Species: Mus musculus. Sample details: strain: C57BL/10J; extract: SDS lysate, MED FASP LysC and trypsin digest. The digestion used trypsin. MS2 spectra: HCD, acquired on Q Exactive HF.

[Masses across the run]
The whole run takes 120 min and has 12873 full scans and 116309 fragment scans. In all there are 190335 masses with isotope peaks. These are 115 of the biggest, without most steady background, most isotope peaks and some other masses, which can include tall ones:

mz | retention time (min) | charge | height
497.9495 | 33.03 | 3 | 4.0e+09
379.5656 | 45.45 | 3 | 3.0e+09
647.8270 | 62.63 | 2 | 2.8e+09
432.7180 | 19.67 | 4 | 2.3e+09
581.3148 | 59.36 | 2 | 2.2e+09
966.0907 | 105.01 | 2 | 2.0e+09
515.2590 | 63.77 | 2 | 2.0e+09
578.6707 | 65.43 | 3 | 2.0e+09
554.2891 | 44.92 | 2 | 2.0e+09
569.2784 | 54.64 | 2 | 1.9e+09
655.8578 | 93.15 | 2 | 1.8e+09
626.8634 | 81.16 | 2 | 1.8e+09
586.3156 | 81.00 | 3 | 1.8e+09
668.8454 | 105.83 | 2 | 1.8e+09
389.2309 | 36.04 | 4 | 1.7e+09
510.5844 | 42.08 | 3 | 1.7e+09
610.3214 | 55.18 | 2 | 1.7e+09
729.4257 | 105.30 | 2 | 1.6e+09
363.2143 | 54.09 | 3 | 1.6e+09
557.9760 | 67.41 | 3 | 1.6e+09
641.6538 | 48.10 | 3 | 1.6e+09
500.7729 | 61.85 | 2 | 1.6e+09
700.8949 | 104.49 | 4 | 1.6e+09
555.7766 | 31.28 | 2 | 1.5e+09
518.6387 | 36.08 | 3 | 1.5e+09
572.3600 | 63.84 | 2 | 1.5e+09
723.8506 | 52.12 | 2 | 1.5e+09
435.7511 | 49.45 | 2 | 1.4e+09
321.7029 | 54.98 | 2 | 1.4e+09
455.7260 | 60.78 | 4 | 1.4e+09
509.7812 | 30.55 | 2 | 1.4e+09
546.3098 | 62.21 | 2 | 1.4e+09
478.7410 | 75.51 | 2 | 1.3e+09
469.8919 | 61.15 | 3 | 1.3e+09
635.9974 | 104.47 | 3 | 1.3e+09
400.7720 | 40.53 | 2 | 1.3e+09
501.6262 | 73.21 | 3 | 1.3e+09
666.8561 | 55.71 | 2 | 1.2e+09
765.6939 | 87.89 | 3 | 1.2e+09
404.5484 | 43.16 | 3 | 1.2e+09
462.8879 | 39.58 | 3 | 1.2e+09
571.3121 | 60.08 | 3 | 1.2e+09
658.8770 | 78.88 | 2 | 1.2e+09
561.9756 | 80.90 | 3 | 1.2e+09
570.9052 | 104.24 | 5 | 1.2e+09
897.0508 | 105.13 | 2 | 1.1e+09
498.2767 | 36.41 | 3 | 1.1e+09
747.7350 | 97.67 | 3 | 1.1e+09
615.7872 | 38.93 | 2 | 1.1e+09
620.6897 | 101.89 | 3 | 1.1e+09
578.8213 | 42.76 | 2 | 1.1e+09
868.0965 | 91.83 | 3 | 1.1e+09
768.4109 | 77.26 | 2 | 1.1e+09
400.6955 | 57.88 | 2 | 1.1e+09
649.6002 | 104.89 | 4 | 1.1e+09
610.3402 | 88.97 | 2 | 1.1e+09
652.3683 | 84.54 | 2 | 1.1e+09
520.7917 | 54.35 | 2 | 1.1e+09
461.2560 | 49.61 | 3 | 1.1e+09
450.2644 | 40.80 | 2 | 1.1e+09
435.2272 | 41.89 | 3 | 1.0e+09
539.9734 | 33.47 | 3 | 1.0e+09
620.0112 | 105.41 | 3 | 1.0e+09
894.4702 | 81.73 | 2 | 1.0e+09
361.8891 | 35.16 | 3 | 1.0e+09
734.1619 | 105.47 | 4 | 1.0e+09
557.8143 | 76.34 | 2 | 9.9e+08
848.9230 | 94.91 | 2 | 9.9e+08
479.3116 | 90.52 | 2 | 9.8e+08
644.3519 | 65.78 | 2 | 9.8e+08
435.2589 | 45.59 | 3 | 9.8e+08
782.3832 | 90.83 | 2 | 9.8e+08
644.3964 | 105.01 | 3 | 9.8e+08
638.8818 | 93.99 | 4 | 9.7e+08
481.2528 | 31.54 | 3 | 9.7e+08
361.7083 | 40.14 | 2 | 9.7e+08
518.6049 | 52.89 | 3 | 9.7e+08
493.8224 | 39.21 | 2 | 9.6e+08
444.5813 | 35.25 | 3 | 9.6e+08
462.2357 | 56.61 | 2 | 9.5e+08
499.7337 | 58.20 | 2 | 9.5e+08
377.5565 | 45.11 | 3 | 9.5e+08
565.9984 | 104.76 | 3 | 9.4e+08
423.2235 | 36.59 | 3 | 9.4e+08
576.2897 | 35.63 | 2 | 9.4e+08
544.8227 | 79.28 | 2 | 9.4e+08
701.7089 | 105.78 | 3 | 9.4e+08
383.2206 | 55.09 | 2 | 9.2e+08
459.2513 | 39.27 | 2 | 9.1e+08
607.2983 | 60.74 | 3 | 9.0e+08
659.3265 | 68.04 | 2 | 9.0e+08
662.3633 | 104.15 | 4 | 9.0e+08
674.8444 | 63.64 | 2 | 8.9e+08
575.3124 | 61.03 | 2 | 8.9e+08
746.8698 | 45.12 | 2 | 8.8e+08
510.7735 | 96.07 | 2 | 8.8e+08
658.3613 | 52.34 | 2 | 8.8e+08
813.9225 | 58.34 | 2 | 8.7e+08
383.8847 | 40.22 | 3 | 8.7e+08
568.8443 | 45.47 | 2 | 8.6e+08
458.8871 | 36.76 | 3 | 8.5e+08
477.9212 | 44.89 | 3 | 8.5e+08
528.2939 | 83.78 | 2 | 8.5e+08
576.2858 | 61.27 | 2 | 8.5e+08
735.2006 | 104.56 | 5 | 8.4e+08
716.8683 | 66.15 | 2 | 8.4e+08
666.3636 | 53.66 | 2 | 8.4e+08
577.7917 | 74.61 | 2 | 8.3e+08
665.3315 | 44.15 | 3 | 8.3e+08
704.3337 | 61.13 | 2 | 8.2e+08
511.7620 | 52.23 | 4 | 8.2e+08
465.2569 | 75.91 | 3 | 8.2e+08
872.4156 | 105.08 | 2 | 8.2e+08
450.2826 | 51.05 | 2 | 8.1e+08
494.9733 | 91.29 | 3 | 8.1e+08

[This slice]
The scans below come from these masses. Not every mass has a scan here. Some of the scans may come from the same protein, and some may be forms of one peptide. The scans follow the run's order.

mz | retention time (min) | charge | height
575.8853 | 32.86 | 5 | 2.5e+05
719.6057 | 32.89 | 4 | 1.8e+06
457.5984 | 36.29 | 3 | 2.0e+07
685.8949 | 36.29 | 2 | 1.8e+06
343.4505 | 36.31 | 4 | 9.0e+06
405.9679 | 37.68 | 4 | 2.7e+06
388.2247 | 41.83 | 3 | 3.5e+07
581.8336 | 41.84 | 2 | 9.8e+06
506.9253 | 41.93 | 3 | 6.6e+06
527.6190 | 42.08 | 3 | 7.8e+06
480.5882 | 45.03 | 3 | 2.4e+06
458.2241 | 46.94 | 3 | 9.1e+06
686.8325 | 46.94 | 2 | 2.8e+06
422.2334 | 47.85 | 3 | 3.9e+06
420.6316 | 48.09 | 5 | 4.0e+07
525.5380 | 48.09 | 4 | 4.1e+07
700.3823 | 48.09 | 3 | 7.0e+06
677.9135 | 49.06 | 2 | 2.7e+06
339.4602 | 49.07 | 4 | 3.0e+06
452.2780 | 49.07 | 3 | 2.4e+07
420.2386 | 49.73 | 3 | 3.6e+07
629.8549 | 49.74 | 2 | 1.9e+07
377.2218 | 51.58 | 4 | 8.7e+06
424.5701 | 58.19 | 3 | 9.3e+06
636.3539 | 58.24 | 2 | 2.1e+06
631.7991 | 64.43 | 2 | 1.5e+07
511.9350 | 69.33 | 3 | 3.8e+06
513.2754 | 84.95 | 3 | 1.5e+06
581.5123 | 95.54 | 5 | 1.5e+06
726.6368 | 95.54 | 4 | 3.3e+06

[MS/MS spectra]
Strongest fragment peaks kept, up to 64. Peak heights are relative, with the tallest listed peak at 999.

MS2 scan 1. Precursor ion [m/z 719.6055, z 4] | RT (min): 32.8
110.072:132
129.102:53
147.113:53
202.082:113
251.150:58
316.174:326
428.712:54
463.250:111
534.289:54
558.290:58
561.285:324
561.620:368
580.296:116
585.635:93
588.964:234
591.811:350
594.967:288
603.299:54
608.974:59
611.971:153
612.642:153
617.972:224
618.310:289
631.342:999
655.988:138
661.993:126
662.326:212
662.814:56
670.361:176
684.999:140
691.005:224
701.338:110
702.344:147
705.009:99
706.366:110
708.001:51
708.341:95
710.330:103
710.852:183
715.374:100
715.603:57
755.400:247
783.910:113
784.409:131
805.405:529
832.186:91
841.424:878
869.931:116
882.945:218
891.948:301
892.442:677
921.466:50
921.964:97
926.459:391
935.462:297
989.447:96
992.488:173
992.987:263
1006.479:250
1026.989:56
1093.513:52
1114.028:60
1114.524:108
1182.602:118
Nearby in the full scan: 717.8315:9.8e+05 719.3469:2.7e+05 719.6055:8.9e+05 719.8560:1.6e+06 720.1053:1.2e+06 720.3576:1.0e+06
Peak identities: 147.113 [y1+], 463.250 [y5+], 534.289 [y6+], 631.342 [y7+], 316.174 [y7++], 805.405 [y9+], 892.442 [y10+], 1006.479 [y11+], 1093.513 [y12+], 670.361 [b6+], 755.400 [b14++], 783.910 [b15++], 841.424 [b16++], 561.285 [b16+++], 891.948 [b17++], 594.967 [b17+++], 935.462 [b18++], 992.488 [b19++], 661.993 [b19+++], 691.005 [b20+++], 129.102 [y1-H2O+], 989.447 [y11-NH3+], 882.945 [b17-H2O++], 926.459 [b18-H2O++], 1026.989 [b20-H2O++], 1114.028 [b22-H2O++], 1114.524 [b22-NH3++], 202.082 [int SN], 110.072 [imm(H)], 561.620 [b16+++ isotope], 662.326 [b19+++ isotope], 784.409 [b15++ isotope], 992.987 [b19++ isotope]
Interpretation: RPTPAFHSSRTSLAGDTSNSSSPASTGAK, 90%
Source protein: Microtubule-actin cross-linking factor 1, isoforms 1/2/3/4 (Macf1, Q9QXZ0)

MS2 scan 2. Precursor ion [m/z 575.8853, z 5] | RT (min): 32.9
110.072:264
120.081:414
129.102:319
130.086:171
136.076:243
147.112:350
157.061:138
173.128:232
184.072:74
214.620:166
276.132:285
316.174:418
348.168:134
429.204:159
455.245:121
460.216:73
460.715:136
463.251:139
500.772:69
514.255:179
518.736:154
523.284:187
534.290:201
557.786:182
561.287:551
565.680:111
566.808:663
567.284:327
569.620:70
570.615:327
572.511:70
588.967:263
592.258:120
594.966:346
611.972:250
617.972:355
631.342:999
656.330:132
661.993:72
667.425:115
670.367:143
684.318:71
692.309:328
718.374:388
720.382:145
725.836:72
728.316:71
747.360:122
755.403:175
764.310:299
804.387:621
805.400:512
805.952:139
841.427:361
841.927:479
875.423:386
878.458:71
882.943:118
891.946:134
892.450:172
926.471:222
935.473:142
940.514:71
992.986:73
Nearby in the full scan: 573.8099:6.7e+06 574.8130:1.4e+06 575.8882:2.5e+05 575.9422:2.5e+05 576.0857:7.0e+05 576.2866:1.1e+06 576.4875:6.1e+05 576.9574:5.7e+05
Same neutral mass as scan 1, at another charge and at about the same time. Shared peaks include scan 1's b19+++, y1+, y5+, y6+, y7+, y7++, y9+ and y10+.
Peak identities: 147.112 [y1+], 463.251 [y5+], 534.290 [y6+], 631.342 [y7+], 316.174 [y7++], 718.374 [y8+], 805.400 [y9+], 892.450 [y10+], 670.367 [b6+], 755.403 [b14++], 841.427 [b16++], 561.287 [b16+++], 891.946 [b17++], 594.966 [b17+++], 935.473 [b18++], 661.993 [b19+++], 129.102 [y1-H2O+], 130.086 [y1-NH3+], 875.423 [y10-NH3+], 882.943 [b17-H2O++], 926.471 [b18-H2O++], 110.072 [imm(H)], 120.081 [imm(F)], 841.927 [b16++ isotope]
Interpretation: RPTPAFHSSRTSLAGDTSNSSSPASTGAK, 90%
Source protein: Microtubule-actin cross-linking factor 1, isoforms 1/2/3/4 (Macf1, Q9QXZ0)

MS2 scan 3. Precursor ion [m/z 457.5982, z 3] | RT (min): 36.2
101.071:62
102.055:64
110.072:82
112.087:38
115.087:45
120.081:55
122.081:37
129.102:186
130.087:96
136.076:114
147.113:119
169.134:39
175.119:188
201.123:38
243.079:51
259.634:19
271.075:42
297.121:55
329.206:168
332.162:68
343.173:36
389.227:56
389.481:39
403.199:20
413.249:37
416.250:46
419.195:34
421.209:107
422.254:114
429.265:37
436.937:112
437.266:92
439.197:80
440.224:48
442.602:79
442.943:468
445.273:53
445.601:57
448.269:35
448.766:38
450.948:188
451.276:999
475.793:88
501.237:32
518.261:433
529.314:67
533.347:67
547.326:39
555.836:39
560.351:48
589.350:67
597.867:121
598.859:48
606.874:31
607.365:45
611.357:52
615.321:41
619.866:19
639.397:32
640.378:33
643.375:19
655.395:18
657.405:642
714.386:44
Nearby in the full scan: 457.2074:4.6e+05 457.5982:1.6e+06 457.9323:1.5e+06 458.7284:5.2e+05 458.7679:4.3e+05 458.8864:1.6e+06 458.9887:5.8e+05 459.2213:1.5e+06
Peak identities: 147.113 [y1+], 560.351 [y5+], 657.405 [y6+], 329.206 [y6++], 475.793 [y9++], 421.209 [b3+], 518.261 [b4+], 259.634 [b4++], 714.386 [b6+], 129.102 [y1-H2O+], 130.087 [y1-NH3+], 639.397 [y6-H2O+], 640.378 [y6-NH3+], 403.199 [b3-H2O+], 501.237 [b4-NH3+], 102.055 [imm(E)], 112.087 [imm(R-NH3)], 136.076 [imm(Y)]
Interpretation: KYEPPVPTRVGK, 99%
Source protein: 26S proteasome regulatory subunit 4 (Psmc1, P62192)

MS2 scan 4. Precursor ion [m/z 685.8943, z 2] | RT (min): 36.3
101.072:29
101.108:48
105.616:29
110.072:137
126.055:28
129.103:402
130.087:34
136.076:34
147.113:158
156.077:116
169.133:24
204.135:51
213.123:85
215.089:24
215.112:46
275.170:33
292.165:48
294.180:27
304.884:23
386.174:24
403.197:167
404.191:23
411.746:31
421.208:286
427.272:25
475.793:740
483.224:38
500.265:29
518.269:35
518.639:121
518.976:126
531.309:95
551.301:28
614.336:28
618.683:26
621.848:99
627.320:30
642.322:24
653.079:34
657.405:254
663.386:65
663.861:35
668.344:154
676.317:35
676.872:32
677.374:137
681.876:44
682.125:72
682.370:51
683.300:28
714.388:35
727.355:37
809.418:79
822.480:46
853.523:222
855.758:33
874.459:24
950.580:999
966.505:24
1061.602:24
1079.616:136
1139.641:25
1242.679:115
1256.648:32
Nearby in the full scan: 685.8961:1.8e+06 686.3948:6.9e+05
The same neutral mass as scan 3, in a different charge state and at about the same time. Shared peaks include that scan's b3+, b4+, b6+, y1+, y6+ and y9++.
Peak identities: 147.113 [y1+], 204.135 [y2+], 657.405 [y6+], 853.523 [y8+], 427.272 [y8++], 950.580 [y9+], 475.793 [y9++], 1079.616 [y10+], 1242.679 [y11+], 621.848 [y11++], 292.165 [b2+], 421.208 [b3+], 518.269 [b4+], 714.388 [b6+], 129.103 [y1-H2O+], 130.087 [y1-NH3+], 1061.602 [y10-H2O+], 531.309 [y10-H2O++], 403.197 [b3-H2O+], 101.108 [a1+], 677.374 [precursor-NH3++], 294.180 [int PPV], 136.076 [imm(Y)]
Interpretation: KYEPPVPTRVGK, 99%
Source protein: 26S proteasome regulatory subunit 4 (Psmc1, P62192)

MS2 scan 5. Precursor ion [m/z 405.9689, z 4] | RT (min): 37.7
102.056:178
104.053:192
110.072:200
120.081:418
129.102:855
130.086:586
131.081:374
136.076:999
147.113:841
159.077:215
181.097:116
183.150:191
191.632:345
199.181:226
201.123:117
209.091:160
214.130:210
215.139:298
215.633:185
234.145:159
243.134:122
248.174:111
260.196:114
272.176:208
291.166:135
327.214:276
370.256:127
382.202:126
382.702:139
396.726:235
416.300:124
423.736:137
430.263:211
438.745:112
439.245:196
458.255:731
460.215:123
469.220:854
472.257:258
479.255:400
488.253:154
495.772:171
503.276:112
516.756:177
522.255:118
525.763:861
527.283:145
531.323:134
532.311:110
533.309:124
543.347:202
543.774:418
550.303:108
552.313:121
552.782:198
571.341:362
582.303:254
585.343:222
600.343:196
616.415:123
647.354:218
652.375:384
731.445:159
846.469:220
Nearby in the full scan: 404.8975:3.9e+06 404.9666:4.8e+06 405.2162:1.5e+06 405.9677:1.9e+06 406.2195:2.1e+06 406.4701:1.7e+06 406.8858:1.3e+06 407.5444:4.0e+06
Peak identities: 147.113 [y1+], 234.145 [y2+], 291.166 [y3+], 522.255 [y6+], 469.220 [y10++], 525.763 [y11++], 582.303 [y12++], 214.130 [b2+], 327.214 [b3+], 458.255 [b4+], 571.341 [b5+], 550.303 [b10++], 129.102 [y1-H2O+], 130.086 [y1-NH3+], 460.215 [y10-H2O++], 516.756 [y11-H2O++], 430.263 [a4+], 543.347 [a5+], 104.053 [imm(M)]
Interpretation: GRLMLLSRGDSGSGSK, 99%
Source protein: Microtubule-actin cross-linking factor 1, isoforms 1/2/3/4 (Macf1, Q9QXZ0)

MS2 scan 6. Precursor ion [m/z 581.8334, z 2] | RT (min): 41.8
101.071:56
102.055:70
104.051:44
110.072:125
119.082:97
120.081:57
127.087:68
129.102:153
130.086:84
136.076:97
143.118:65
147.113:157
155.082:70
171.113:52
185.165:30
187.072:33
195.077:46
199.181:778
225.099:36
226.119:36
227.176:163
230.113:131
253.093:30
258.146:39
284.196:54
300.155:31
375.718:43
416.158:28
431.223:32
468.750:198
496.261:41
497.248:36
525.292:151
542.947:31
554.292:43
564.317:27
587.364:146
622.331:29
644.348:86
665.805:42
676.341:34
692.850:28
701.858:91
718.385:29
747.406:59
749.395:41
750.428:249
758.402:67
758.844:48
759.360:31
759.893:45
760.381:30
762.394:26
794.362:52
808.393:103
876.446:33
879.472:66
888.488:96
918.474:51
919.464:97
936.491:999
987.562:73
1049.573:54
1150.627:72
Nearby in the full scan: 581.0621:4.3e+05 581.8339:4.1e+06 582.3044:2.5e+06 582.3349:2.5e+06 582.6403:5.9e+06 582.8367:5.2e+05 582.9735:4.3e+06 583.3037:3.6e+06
Peak identities: 147.113 [y1+], 587.364 [y5+], 750.428 [y6+], 375.718 [y6++], 879.472 [y7+], 936.491 [y8+], 468.750 [y8++], 1049.573 [y9+], 525.292 [y9++], 227.176 [b2+], 284.196 [b3+], 129.102 [y1-H2O+], 130.086 [y1-NH3+], 918.474 [y8-H2O+], 919.464 [y8-NH3+], 199.181 [a2+], 143.118 [int IG-CO], 171.113 [int IG], 187.072 [int GE], 300.155 [int IGE], 102.055 [imm(E)], 136.076 [imm(Y)]
Interpretation: LIGEYGLRNK, 99%
Source protein: Small ribosomal subunit protein uS4 (Rps9, Q6ZWN5)

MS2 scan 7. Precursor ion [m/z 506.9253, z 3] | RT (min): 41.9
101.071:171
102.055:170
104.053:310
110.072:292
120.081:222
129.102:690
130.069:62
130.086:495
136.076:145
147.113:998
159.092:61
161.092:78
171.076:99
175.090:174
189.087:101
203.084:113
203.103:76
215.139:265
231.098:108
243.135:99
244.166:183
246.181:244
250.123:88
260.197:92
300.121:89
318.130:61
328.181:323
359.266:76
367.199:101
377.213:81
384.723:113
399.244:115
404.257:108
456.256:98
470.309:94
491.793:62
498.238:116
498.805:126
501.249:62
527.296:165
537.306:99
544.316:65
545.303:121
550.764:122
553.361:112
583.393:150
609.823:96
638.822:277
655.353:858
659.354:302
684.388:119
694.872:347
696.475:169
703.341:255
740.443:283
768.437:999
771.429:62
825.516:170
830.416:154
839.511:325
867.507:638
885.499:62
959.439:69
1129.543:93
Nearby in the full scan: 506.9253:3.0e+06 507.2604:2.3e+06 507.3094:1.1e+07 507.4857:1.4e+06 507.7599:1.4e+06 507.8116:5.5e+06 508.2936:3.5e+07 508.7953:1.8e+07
Peak identities: 147.113 [y1+], 250.123 [y2+], 638.822 [y11++], 703.341 [y12++], 243.135 [b2+], 129.102 [y1-H2O+], 130.086 [y1-NH3+], 215.139 [a2+], 501.249 [precursor-NH3+++], 101.071 [imm(Q)], 102.055 [imm(E)]
Interpretation: IEDEVTRQVAQCK, 90%
Source protein: Microtubule-actin cross-linking factor 1, isoforms 1/2/3/4 (Macf1, Q9QXZ0)

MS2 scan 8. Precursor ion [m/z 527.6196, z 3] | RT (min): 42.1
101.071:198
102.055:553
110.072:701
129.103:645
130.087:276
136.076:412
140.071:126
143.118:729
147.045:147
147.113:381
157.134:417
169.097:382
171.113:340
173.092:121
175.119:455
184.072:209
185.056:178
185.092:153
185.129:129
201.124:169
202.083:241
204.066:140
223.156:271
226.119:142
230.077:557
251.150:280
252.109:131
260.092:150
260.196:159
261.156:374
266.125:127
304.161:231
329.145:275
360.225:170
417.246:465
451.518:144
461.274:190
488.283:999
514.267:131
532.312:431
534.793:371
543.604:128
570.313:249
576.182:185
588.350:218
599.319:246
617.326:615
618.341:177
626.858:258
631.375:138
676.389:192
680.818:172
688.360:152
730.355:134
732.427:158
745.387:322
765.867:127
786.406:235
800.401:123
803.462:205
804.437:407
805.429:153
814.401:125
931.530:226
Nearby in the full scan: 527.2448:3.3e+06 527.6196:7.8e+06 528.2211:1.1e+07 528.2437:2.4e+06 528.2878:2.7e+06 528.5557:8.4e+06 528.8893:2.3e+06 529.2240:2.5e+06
Peak identities: 147.113 [y1+], 261.156 [y2+], 360.225 [y3+], 461.274 [y4+], 532.312 [y5+], 631.375 [y6+], 732.427 [y7+], 803.462 [y8+], 931.530 [y9+], 534.793 [y10++], 570.313 [y11++], 626.858 [y12++], 676.389 [y13++], 230.077 [b2+], 329.145 [b3+], 129.103 [y1-H2O+], 130.087 [y1-NH3+], 618.341 [y12-NH3++], 202.083 [a2+], 101.071 [imm(Q)], 110.072 [imm(H)]
Interpretation: NDVLAHQATVATVNK, 99%
Source protein: Microtubule-actin cross-linking factor 1, isoforms 1/2/3/4 (Macf1, Q9QXZ0)

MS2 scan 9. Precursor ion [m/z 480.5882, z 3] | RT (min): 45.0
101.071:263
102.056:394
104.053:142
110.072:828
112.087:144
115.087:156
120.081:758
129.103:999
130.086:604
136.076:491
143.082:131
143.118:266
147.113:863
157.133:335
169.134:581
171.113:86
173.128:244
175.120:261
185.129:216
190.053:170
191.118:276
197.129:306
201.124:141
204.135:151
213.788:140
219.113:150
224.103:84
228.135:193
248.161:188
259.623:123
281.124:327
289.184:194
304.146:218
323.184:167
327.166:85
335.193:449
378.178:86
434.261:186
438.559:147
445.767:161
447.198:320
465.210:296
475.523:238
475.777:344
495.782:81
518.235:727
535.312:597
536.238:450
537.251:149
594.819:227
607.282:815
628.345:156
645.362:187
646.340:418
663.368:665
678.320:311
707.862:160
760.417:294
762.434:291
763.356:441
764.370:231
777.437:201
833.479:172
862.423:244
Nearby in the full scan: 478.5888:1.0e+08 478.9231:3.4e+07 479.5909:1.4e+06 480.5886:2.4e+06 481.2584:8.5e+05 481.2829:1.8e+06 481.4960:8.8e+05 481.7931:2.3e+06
Peak identities: no ion series assigned
Interpretation: none found

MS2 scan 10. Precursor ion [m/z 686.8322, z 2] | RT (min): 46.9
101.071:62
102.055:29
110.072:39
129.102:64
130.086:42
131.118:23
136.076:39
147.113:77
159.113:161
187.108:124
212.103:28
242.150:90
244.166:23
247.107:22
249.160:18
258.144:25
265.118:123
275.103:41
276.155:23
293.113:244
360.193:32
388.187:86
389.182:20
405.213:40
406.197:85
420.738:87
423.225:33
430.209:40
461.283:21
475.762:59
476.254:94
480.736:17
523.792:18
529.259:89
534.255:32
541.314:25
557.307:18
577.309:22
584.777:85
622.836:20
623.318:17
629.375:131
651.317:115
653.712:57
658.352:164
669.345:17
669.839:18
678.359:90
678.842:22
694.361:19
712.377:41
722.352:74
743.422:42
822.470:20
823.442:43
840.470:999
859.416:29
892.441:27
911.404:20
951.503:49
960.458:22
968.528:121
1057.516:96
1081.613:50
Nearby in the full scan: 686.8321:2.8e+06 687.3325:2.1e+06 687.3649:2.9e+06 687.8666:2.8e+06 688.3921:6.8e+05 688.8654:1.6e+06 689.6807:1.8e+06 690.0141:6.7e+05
Peak identities: 147.113 [y1+], 276.155 [y2+], 859.416 [y7+], 430.209 [y7++], 960.458 [y8+], 480.736 [y8++], 1057.516 [y9+], 529.259 [y9++], 187.108 [b2+], 651.317 [b6+], 722.352 [b7+], 129.102 [y1-H2O+], 130.086 [y1-NH3+], 258.144 [y2-H2O+], 389.182 [y3-H2O+], 584.777 [y10-H2O++], 159.113 [a2+], 623.318 [a6+], 102.055 [imm(E)], 110.072 [imm(H)]
Interpretation: SVEPTHAPFMEK, 98%
Source protein: Microtubule-actin cross-linking factor 1, isoforms 1/2/3/4 (Macf1, Q9QXZ0)

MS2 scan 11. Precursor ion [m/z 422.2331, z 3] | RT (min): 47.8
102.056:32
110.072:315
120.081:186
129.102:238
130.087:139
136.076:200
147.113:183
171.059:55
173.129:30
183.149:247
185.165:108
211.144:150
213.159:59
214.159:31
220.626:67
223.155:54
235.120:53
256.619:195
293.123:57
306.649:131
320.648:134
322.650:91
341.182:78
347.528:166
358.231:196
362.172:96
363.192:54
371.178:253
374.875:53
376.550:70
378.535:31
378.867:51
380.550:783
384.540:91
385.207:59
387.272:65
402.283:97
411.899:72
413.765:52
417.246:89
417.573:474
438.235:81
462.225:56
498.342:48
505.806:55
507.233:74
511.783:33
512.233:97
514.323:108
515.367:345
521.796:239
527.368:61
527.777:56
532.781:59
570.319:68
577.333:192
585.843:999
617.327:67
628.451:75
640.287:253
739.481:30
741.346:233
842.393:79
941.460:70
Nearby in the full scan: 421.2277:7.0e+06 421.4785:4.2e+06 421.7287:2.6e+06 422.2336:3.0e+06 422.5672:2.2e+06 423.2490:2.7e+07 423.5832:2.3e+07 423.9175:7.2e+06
Peak identities: 507.233 [y4+], 322.650 [y5++], 741.346 [y6+], 371.178 [y6++], 842.393 [y7+], 941.460 [y8+], 527.777 [y9++], 384.540 [y10+++], 211.144 [b2+], 362.172 [y6-H2O++], 462.225 [y8-H2O++], 183.149 [a2+], 110.072 [imm(H)]
Interpretation: LPLVTPHTQCR, 99%
Source protein: 26S proteasome regulatory subunit 4 (Psmc1, P62192)

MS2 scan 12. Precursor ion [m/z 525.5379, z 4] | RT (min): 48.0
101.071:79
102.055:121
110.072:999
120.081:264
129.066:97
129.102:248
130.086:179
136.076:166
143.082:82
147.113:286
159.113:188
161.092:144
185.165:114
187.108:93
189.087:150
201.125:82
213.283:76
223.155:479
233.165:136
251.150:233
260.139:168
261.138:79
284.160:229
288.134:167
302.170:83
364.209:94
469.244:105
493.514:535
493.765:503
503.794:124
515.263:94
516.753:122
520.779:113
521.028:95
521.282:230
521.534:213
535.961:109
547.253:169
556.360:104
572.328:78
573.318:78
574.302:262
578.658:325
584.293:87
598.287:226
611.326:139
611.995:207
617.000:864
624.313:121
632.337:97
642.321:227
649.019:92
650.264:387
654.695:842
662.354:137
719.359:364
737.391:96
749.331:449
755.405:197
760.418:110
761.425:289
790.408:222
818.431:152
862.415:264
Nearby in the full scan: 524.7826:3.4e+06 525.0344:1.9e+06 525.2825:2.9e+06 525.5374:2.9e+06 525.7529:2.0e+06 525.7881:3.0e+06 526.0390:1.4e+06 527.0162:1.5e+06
Peak identities: 147.113 [y1+], 556.360 [y5+], 572.328 [y11++], 578.658 [y16+++], 617.000 [y17+++], 654.695 [y18+++], 251.150 [b2+], 515.263 [b14+++], 129.102 [y1-H2O+], 130.086 [y1-NH3+], 223.155 [a2+], 521.282 [precursor-NH3++++], 110.072 [imm(H)], 120.081 [imm(F)], 136.076 [imm(Y)], 521.534 [precursor-NH3++++ isotope]
Interpretation: HIDFSLRSPYGGGRPGRVK, 90%
Source protein: Small ribosomal subunit protein uS4 (Rps9, Q6ZWN5)

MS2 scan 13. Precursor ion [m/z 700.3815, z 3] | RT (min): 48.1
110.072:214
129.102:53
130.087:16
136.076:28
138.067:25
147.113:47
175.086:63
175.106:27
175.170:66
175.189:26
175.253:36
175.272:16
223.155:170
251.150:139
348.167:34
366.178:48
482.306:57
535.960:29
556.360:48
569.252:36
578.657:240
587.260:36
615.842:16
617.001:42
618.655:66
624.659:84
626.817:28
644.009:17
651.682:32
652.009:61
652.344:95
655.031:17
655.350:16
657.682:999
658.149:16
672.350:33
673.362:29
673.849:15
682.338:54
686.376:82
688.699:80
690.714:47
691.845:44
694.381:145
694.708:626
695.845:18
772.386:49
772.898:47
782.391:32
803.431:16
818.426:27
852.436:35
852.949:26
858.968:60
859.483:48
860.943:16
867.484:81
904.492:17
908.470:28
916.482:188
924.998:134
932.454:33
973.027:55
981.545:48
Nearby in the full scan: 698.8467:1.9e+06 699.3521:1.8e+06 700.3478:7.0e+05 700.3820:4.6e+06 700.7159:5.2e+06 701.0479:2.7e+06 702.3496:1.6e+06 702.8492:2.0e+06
Same neutral mass as scan 12, in a different charge state and at about the same time. The peaks in common include scan 12's b2+, y1+, y5+, y16+++ and y17+++.
Peak identities: 147.113 [y1+], 556.360 [y5+], 615.842 [y12++], 867.484 [y16++], 578.657 [y16+++], 924.998 [y17++], 617.001 [y17+++], 981.545 [y18++], 251.150 [b2+], 366.178 [b3+], 772.386 [b14++], 129.102 [y1-H2O+], 130.087 [y1-NH3+], 858.968 [y16-NH3++], 916.482 [y17-NH3++], 973.027 [y18-NH3++], 348.167 [b3-H2O+], 852.436 [b7-NH3+], 223.155 [a2+], 694.381 [precursor-H2O+++], 694.708 [precursor-NH3+++], 110.072 [imm(H)], 136.076 [imm(Y)]
Interpretation: HIDFSLRSPYGGGRPGRVK, 90%
Source protein: Small ribosomal subunit protein uS4 (Rps9, Q6ZWN5)

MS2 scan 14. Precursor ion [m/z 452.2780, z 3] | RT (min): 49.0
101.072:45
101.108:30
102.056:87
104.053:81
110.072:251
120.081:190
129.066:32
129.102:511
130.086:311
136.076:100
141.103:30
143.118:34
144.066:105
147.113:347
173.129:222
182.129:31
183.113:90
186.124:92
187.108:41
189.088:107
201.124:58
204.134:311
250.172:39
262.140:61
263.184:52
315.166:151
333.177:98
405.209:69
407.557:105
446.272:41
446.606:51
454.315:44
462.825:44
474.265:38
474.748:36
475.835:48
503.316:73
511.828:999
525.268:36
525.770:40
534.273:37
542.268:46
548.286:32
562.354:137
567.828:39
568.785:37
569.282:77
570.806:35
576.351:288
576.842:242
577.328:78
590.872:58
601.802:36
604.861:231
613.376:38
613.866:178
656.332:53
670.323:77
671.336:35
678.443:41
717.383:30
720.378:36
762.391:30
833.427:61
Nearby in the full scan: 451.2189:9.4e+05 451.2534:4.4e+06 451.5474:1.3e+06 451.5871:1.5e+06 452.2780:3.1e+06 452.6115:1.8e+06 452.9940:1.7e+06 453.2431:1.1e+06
Peak identities: 147.113 [y1+], 204.134 [y2+], 333.177 [y3+], 717.383 [y7+], 263.184 [b4++], 454.315 [b8++], 511.828 [b9++], 576.351 [b10++], 604.861 [b11++], 129.102 [y1-H2O+], 130.086 [y1-NH3+], 186.124 [y2-H2O+], 187.108 [y2-NH3+], 315.166 [y3-H2O+], 678.443 [b6-NH3+], 503.316 [b9-NH3++], 446.272 [precursor-H2O+++], 446.606 [precursor-NH3+++], 101.108 [imm(K)], 102.056 [imm(E)]
Interpretation: RLVRIGVLDEGK, 99%
Source protein: Small ribosomal subunit protein uS4 (Rps9, Q6ZWN5)

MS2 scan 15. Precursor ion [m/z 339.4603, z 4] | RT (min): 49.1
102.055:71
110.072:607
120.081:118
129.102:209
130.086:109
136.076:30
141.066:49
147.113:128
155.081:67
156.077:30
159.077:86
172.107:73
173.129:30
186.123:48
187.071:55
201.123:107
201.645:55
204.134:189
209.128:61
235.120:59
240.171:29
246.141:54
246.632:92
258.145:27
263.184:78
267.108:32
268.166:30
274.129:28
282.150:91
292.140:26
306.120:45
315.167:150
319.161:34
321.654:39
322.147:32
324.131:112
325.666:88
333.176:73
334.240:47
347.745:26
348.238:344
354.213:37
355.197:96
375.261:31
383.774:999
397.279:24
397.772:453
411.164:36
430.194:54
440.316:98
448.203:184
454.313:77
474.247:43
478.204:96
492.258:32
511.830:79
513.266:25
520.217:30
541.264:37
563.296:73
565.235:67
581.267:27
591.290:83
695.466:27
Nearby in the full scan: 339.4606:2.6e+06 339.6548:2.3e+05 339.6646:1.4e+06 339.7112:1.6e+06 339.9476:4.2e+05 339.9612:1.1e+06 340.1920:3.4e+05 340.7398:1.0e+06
The same neutral mass as scan 14, at another charge and at about the same time. Recurring here: that scan's b4++, b8++, b9++, y1+, y2+ and y3+.
Peak identities: 147.113 [y1+], 204.134 [y2+], 333.176 [y3+], 448.203 [y4+], 263.184 [b4++], 695.466 [b6+], 348.238 [b6++], 397.772 [b7++], 454.313 [b8++], 511.830 [b9++], 129.102 [y1-H2O+], 130.086 [y1-NH3+], 186.123 [y2-H2O+], 315.167 [y3-H2O+], 430.194 [y4-H2O+], 102.055 [imm(E)]
Interpretation: RLVRIGVLDEGK, 99%
Source protein: Small ribosomal subunit protein uS4 (Rps9, Q6ZWN5)

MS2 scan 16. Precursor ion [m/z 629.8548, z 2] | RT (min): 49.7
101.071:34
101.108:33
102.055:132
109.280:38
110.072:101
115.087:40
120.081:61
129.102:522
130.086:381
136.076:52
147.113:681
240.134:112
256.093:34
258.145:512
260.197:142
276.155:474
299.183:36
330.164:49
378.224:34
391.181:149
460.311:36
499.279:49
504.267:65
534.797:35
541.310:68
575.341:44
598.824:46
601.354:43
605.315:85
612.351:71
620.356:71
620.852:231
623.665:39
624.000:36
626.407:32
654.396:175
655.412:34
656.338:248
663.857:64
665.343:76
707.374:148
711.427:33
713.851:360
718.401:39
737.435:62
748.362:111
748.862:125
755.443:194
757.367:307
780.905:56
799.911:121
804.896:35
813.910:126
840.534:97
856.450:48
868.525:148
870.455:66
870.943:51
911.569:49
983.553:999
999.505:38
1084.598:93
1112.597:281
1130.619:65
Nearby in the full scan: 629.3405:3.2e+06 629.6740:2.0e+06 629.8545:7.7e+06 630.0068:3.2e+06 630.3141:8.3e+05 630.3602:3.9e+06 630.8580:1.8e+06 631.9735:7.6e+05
Peak identities: 147.113 [y1+], 276.155 [y2+], 391.181 [y3+], 504.267 [y4+], 605.315 [y5+], 718.401 [y6+], 299.183 [b3+], 541.310 [b5+], 654.396 [b6+], 755.443 [b7+], 378.224 [b7++], 868.525 [b8+], 983.553 [b9+], 1112.597 [b10+], 129.102 [y1-H2O+], 130.086 [y1-NH3+], 258.145 [y2-H2O+], 737.435 [b7-H2O+], 115.087 [a2+], 840.534 [a8+], 1084.598 [a10+], 620.852 [precursor-H2O++], 330.164 [int TLD], 101.108 [imm(K)], 102.055 [imm(E)]
Interpretation: AARELLTLDEK, 99%
Source protein: Small ribosomal subunit protein uS4 (Rps9, Q6ZWN5)

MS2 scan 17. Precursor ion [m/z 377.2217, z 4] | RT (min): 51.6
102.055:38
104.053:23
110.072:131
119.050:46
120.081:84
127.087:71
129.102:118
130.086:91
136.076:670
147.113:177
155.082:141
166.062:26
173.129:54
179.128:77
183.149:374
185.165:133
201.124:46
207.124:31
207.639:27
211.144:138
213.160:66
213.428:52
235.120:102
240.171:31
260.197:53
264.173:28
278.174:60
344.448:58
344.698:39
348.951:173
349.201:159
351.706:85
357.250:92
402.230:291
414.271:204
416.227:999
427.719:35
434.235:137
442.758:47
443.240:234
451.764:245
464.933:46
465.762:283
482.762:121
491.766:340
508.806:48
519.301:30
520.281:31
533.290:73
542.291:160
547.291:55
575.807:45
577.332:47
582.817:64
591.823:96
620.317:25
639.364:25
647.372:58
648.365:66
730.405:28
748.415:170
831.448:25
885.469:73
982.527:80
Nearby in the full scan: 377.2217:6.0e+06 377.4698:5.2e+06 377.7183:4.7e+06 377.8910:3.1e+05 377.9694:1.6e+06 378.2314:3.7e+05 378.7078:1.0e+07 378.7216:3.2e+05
Against scan 11, this peptide measures about 241.18 Da heavier. The peaks in common include scan 11's b2+. Shifted by that mass, divided by the ion's charge: scan 11's y4+ to 748.415 (y6+ here), y5++ to 443.240 (y7++ here), y6+ to 982.527 (y8+ here), y6++ to 491.766 (y8++ here), y9++ to 648.365 (y11++ here).
Peak identities: 147.113 [y1+], 260.197 [y2+], 519.301 [y4+], 647.372 [y5+], 748.415 [y6+], 885.469 [y7+], 443.240 [y7++], 982.527 [y8+], 491.766 [y8++], 542.291 [y9++], 591.823 [y10++], 648.365 [y11++], 464.933 [y12+++], 348.951 [y12++++], 211.144 [b2+], 416.227 [b11+++], 129.102 [y1-H2O+], 130.086 [y1-NH3+], 730.405 [y6-H2O+], 434.235 [y7-H2O++], 482.762 [y8-H2O++], 533.290 [y9-H2O++], 582.817 [y10-H2O++], 639.364 [y11-H2O++], 183.149 [a2+], 173.129 [int VT-CO], 185.165 [int LV-CO], 201.124 [int VT], 207.124 [int PH-CO], 213.160 [int LV], 235.120 [int PH], 110.072 [imm(H)], 349.201 [y12++++ isotope]
Interpretation: LPLVTPHTQCRLK, 99%
Source protein: 26S proteasome regulatory subunit 4 (Psmc1, P62192)
Probably mixed in: LRREFEVYGPIK/4 at m/z 377.47, with 357.250 [y3+], 414.271 [y4+], 577.332 [y5+], 831.448 [b6+]

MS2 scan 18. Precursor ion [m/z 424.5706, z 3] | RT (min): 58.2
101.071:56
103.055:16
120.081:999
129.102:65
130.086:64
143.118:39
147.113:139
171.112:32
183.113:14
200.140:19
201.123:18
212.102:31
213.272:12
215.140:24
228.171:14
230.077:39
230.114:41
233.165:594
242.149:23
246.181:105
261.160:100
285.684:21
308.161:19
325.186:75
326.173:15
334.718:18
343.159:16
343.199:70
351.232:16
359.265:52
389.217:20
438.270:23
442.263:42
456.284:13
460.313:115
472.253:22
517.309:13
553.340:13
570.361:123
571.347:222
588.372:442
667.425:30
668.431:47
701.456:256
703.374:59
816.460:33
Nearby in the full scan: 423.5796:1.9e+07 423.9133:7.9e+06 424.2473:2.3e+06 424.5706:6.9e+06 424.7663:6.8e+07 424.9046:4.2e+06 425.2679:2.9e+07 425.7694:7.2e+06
Peak identities: 147.113 [y1+], 517.309 [y4+], 703.374 [y6+], 816.460 [y7+], 343.159 [b3+], 129.102 [y1-H2O+], 130.086 [y1-NH3+], 201.123 [a2+]
Interpretation: LDNLLGEVRDK, 90%
Source protein: Microtubule-actin cross-linking factor 1, isoforms 1/2/3/4 (Macf1, Q9QXZ0)

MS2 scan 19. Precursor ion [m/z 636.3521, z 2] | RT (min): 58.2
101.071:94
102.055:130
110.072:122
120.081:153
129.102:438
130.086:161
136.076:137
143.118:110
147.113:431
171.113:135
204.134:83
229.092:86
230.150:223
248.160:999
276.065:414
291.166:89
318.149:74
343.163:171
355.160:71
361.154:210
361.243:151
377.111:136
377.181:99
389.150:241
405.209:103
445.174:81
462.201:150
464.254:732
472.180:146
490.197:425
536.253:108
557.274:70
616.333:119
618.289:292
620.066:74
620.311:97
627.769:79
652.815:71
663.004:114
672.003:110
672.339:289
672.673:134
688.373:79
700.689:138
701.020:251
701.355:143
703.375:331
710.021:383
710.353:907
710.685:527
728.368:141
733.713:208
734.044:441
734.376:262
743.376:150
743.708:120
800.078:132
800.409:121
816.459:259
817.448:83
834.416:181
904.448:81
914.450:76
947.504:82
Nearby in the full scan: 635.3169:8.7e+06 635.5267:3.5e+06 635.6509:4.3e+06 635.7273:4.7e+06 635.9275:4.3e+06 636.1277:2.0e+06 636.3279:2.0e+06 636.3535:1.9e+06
Same neutral mass as scan 18, at another charge and at about the same time. Shared peaks include scan 18's b3+, y1+, y6+ and y7+.
Peak identities: 147.113 [y1+], 703.375 [y6+], 816.459 [y7+], 343.163 [b3+], 129.102 [y1-H2O+], 130.086 [y1-NH3+], 102.055 [imm(E)]
Interpretation: LDNLLGEVRDK, 90%
Source protein: Microtubule-actin cross-linking factor 1, isoforms 1/2/3/4 (Macf1, Q9QXZ0)

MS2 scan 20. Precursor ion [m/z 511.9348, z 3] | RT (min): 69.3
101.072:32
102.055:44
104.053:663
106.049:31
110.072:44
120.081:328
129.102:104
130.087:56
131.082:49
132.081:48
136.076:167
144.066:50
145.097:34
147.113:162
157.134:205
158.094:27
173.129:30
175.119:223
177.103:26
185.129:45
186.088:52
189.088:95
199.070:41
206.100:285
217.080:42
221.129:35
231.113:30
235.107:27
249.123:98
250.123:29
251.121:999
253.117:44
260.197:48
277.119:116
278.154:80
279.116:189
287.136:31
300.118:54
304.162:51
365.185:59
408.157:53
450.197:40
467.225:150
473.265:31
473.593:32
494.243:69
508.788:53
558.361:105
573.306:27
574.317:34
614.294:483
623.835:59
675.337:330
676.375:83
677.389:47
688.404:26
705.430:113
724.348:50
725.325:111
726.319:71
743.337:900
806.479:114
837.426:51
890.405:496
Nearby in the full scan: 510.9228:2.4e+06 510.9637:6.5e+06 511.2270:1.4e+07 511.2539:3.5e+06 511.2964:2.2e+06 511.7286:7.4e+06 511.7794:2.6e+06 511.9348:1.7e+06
Peak identities: 175.119 [y1+], 304.162 [y2+], 473.265 [y8++], 508.788 [y9++], 573.306 [y10++], 623.835 [y11++], 675.337 [y12++], 185.129 [b2+], 890.405 [b9+], 158.094 [y1-NH3+], 287.136 [y2-NH3+], 157.134 [a2+], 102.055 [imm(E)], 104.053 [imm(M)]
Interpretation: AICTEAGLMALRER, 99%
Source protein: 26S proteasome regulatory subunit 4 (Psmc1, P62192)

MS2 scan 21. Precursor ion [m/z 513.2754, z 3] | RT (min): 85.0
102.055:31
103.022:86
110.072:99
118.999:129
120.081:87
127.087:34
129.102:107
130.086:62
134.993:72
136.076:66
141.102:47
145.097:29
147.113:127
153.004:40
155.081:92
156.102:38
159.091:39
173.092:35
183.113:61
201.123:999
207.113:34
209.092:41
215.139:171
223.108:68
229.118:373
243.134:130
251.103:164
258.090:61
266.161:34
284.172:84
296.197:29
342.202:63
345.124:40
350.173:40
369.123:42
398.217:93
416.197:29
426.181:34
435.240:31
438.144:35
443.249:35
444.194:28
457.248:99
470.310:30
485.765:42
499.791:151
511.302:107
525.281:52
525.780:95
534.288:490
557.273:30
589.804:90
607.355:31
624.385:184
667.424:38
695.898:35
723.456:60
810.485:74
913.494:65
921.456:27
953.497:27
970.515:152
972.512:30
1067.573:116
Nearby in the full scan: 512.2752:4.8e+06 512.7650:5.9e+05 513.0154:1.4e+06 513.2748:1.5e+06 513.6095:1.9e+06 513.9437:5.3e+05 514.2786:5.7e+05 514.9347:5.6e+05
Peak identities: 147.113 [y1+], 284.172 [y2+], 398.217 [y3+], 511.302 [y4+], 624.385 [y5+], 723.456 [y6+], 810.485 [y7+], 913.494 [y8+], 457.248 [y8++], 970.515 [y9+], 485.765 [y9++], 1067.573 [y10+], 534.288 [y10++], 229.118 [b2+], 342.202 [b3+], 129.102 [y1-H2O+], 130.086 [y1-NH3+], 266.161 [y2-H2O+], 607.355 [y5-NH3+], 953.497 [y9-NH3+], 525.281 [y10-H2O++], 525.780 [y10-NH3++], 589.804 [y11-H2O++], 201.123 [a2+], 127.087 [int PG-CO], 155.081 [int PG], 215.139 [int LE-CO], 243.134 [int LE], 258.090 [int PGC], 345.124 [int PGCS], 444.194 [int PGCSV], 557.273 [int PGCSVL], 102.055 [imm(E)], 110.072 [imm(H)]
Interpretation: DLLEPGCSVLLNHK, 99%
Source protein: 26S proteasome regulatory subunit 4 (Psmc1, P62192)

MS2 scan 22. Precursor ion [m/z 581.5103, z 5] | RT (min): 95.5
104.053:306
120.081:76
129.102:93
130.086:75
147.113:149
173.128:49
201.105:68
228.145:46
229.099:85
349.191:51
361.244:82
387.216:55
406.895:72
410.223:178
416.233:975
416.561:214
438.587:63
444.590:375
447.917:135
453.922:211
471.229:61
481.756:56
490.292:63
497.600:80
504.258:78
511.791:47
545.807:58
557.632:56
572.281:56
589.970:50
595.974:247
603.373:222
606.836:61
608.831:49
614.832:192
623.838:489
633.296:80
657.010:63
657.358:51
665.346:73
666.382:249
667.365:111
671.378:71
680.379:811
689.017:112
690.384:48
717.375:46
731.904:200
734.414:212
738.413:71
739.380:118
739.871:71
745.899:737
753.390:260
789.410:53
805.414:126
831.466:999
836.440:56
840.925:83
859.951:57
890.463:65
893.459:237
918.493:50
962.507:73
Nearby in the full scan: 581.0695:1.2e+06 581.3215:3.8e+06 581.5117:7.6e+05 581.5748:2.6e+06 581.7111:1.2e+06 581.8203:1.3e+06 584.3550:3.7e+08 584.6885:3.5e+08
Peak identities: 147.113 [y1+], 349.191 [y3+], 690.384 [y6+], 805.414 [y7+], 918.493 [y8+], 557.632 [b14+++], 893.459 [b15++], 595.974 [b15+++], 129.102 [y1-H2O+], 130.086 [y1-NH3+], 104.053 [imm(M)], 120.081 [imm(F)]
Interpretation: RIFQIHTSRMTLADDVTLDDLIMAK, 90%
Source protein: 26S proteasome regulatory subunit 4 (Psmc1, P62192)
Probably mixed in: ARPALEDLRHSLMPMLETLK/4 at m/z 581.07, with 228.145 [b2+], 361.244 [y3+], 603.373 [y5+], 734.414 [y6+], 753.390 [b7+], 831.466 [y7+], 962.507 [y8+]

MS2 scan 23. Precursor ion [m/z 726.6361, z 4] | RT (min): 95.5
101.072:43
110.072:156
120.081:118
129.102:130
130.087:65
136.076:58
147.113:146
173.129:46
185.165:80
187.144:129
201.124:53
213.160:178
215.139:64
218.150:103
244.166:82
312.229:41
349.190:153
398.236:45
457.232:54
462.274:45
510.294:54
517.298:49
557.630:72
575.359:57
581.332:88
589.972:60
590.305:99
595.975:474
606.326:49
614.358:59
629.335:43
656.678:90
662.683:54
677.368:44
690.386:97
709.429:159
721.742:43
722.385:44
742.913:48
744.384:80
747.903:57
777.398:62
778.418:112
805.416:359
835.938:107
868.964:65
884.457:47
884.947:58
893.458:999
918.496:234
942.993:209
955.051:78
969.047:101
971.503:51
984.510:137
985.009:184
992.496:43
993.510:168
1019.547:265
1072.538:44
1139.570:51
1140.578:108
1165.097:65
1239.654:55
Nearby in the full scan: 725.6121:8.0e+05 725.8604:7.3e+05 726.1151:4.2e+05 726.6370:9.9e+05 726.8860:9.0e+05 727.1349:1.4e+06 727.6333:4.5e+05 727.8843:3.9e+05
Same neutral mass as scan 22, at another charge and at about the same time. The peaks in common include scan 22's b14+++, b15++, b15+++, y1+, y3+, y6+, y7+ and y8+.
Peak identities: 147.113 [y1+], 218.150 [y2+], 349.190 [y3+], 462.274 [y4+], 575.359 [y5+], 690.386 [y6+], 805.416 [y7+], 918.496 [y8+], 1019.547 [y9+], 398.236 [b6++], 742.913 [b12++], 835.938 [b14++], 557.630 [b14+++], 893.458 [b15++], 595.975 [b15+++], 942.993 [b16++], 993.510 [b17++], 662.683 [b17+++], 1165.097 [b20++], 129.102 [y1-H2O+], 130.087 [y1-NH3+], 201.124 [y2-NH3+], 677.368 [b11-H2O++], 884.457 [b15-H2O++], 884.947 [b15-NH3++], 984.510 [b17-H2O++], 985.009 [b17-NH3++], 722.385 [precursor-NH3++++], 187.144 [int TL-CO], 215.139 [int TL], 457.232 [int LDDL], 101.072 [imm(Q)], 110.072 [imm(H)], 120.081 [imm(F)]
Interpretation: RIFQIHTSRMTLADDVTLDDLIMAK, 99%
Source protein: 26S proteasome regulatory subunit 4 (Psmc1, P62192)

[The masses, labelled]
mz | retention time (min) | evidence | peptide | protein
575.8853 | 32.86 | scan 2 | RPTPAFHSSRTSLAGDTSNSSSPASTGAK | Macf1
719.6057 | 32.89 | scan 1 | RPTPAFHSSRTSLAGDTSNSSSPASTGAK | Macf1
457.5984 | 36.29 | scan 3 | KYEPPVPTRVGK | Psmc1
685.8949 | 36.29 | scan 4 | KYEPPVPTRVGK | Psmc1
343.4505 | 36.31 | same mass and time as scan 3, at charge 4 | KYEPPVPTRVGK | Psmc1
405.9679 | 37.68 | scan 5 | GRLMLLSRGDSGSGSK | Macf1
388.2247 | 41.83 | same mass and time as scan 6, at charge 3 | LIGEYGLRNK | Rps9
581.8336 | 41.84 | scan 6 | LIGEYGLRNK | Rps9
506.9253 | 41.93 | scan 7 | IEDEVTRQVAQCK | Macf1
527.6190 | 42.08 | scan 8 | NDVLAHQATVATVNK | Macf1
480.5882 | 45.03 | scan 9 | no label | -
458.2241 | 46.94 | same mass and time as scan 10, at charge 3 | SVEPTHAPFMEK | Macf1
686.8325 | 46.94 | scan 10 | SVEPTHAPFMEK | Macf1
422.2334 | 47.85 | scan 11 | LPLVTPHTQCR | Psmc1
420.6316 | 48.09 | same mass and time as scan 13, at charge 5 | HIDFSLRSPYGGGRPGRVK | Rps9
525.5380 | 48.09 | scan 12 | HIDFSLRSPYGGGRPGRVK | Rps9
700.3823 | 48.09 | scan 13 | HIDFSLRSPYGGGRPGRVK | Rps9
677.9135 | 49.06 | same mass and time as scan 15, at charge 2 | RLVRIGVLDEGK | Rps9
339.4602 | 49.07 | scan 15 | RLVRIGVLDEGK | Rps9
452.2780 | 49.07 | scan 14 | RLVRIGVLDEGK | Rps9
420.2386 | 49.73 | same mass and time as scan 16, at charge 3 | AARELLTLDEK | Rps9
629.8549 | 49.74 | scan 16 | AARELLTLDEK | Rps9
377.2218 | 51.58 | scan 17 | LPLVTPHTQCRLK | Psmc1
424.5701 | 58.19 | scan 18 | LDNLLGEVRDK | Macf1
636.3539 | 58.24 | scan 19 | LDNLLGEVRDK | Macf1
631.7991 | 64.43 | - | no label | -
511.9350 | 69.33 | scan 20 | AICTEAGLMALRER | Psmc1
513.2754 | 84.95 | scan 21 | DLLEPGCSVLLNHK | Psmc1
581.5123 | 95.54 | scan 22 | RIFQIHTSRMTLADDVTLDDLIMAK | Psmc1
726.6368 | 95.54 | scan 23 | RIFQIHTSRMTLADDVTLDDLIMAK | Psmc1

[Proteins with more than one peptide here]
- Scans 1, 2, 5, 7, 8, 10, 18 and 19: 6 peptides of Microtubule-actin cross-linking factor 1, isoforms 1/2/3/4 (Macf1, Q9QXZ0). These scans cover residues 6227-6241, 6352-6367, 6587-6597, 6904-6915, 7082-7094 and 7237-7265 of its 7354 residues.
- Scans 3, 4, 11, 17, 20, 21, 22 and 23: 6 peptides of 26S proteasome regulatory subunit 4 (Psmc1, P62192). These scans cover residues 24-35, 49-61, 142-155, 363-387 and 397-410 of its 440 residues.
- Scans 6, 12, 13, 14, 15 and 16: 4 peptides of Small ribosomal subunit protein uS4 (Rps9, Q6ZWN5). These scans cover residues 31-40, 56-66, 80-91 and 156-174 of its 194 residues.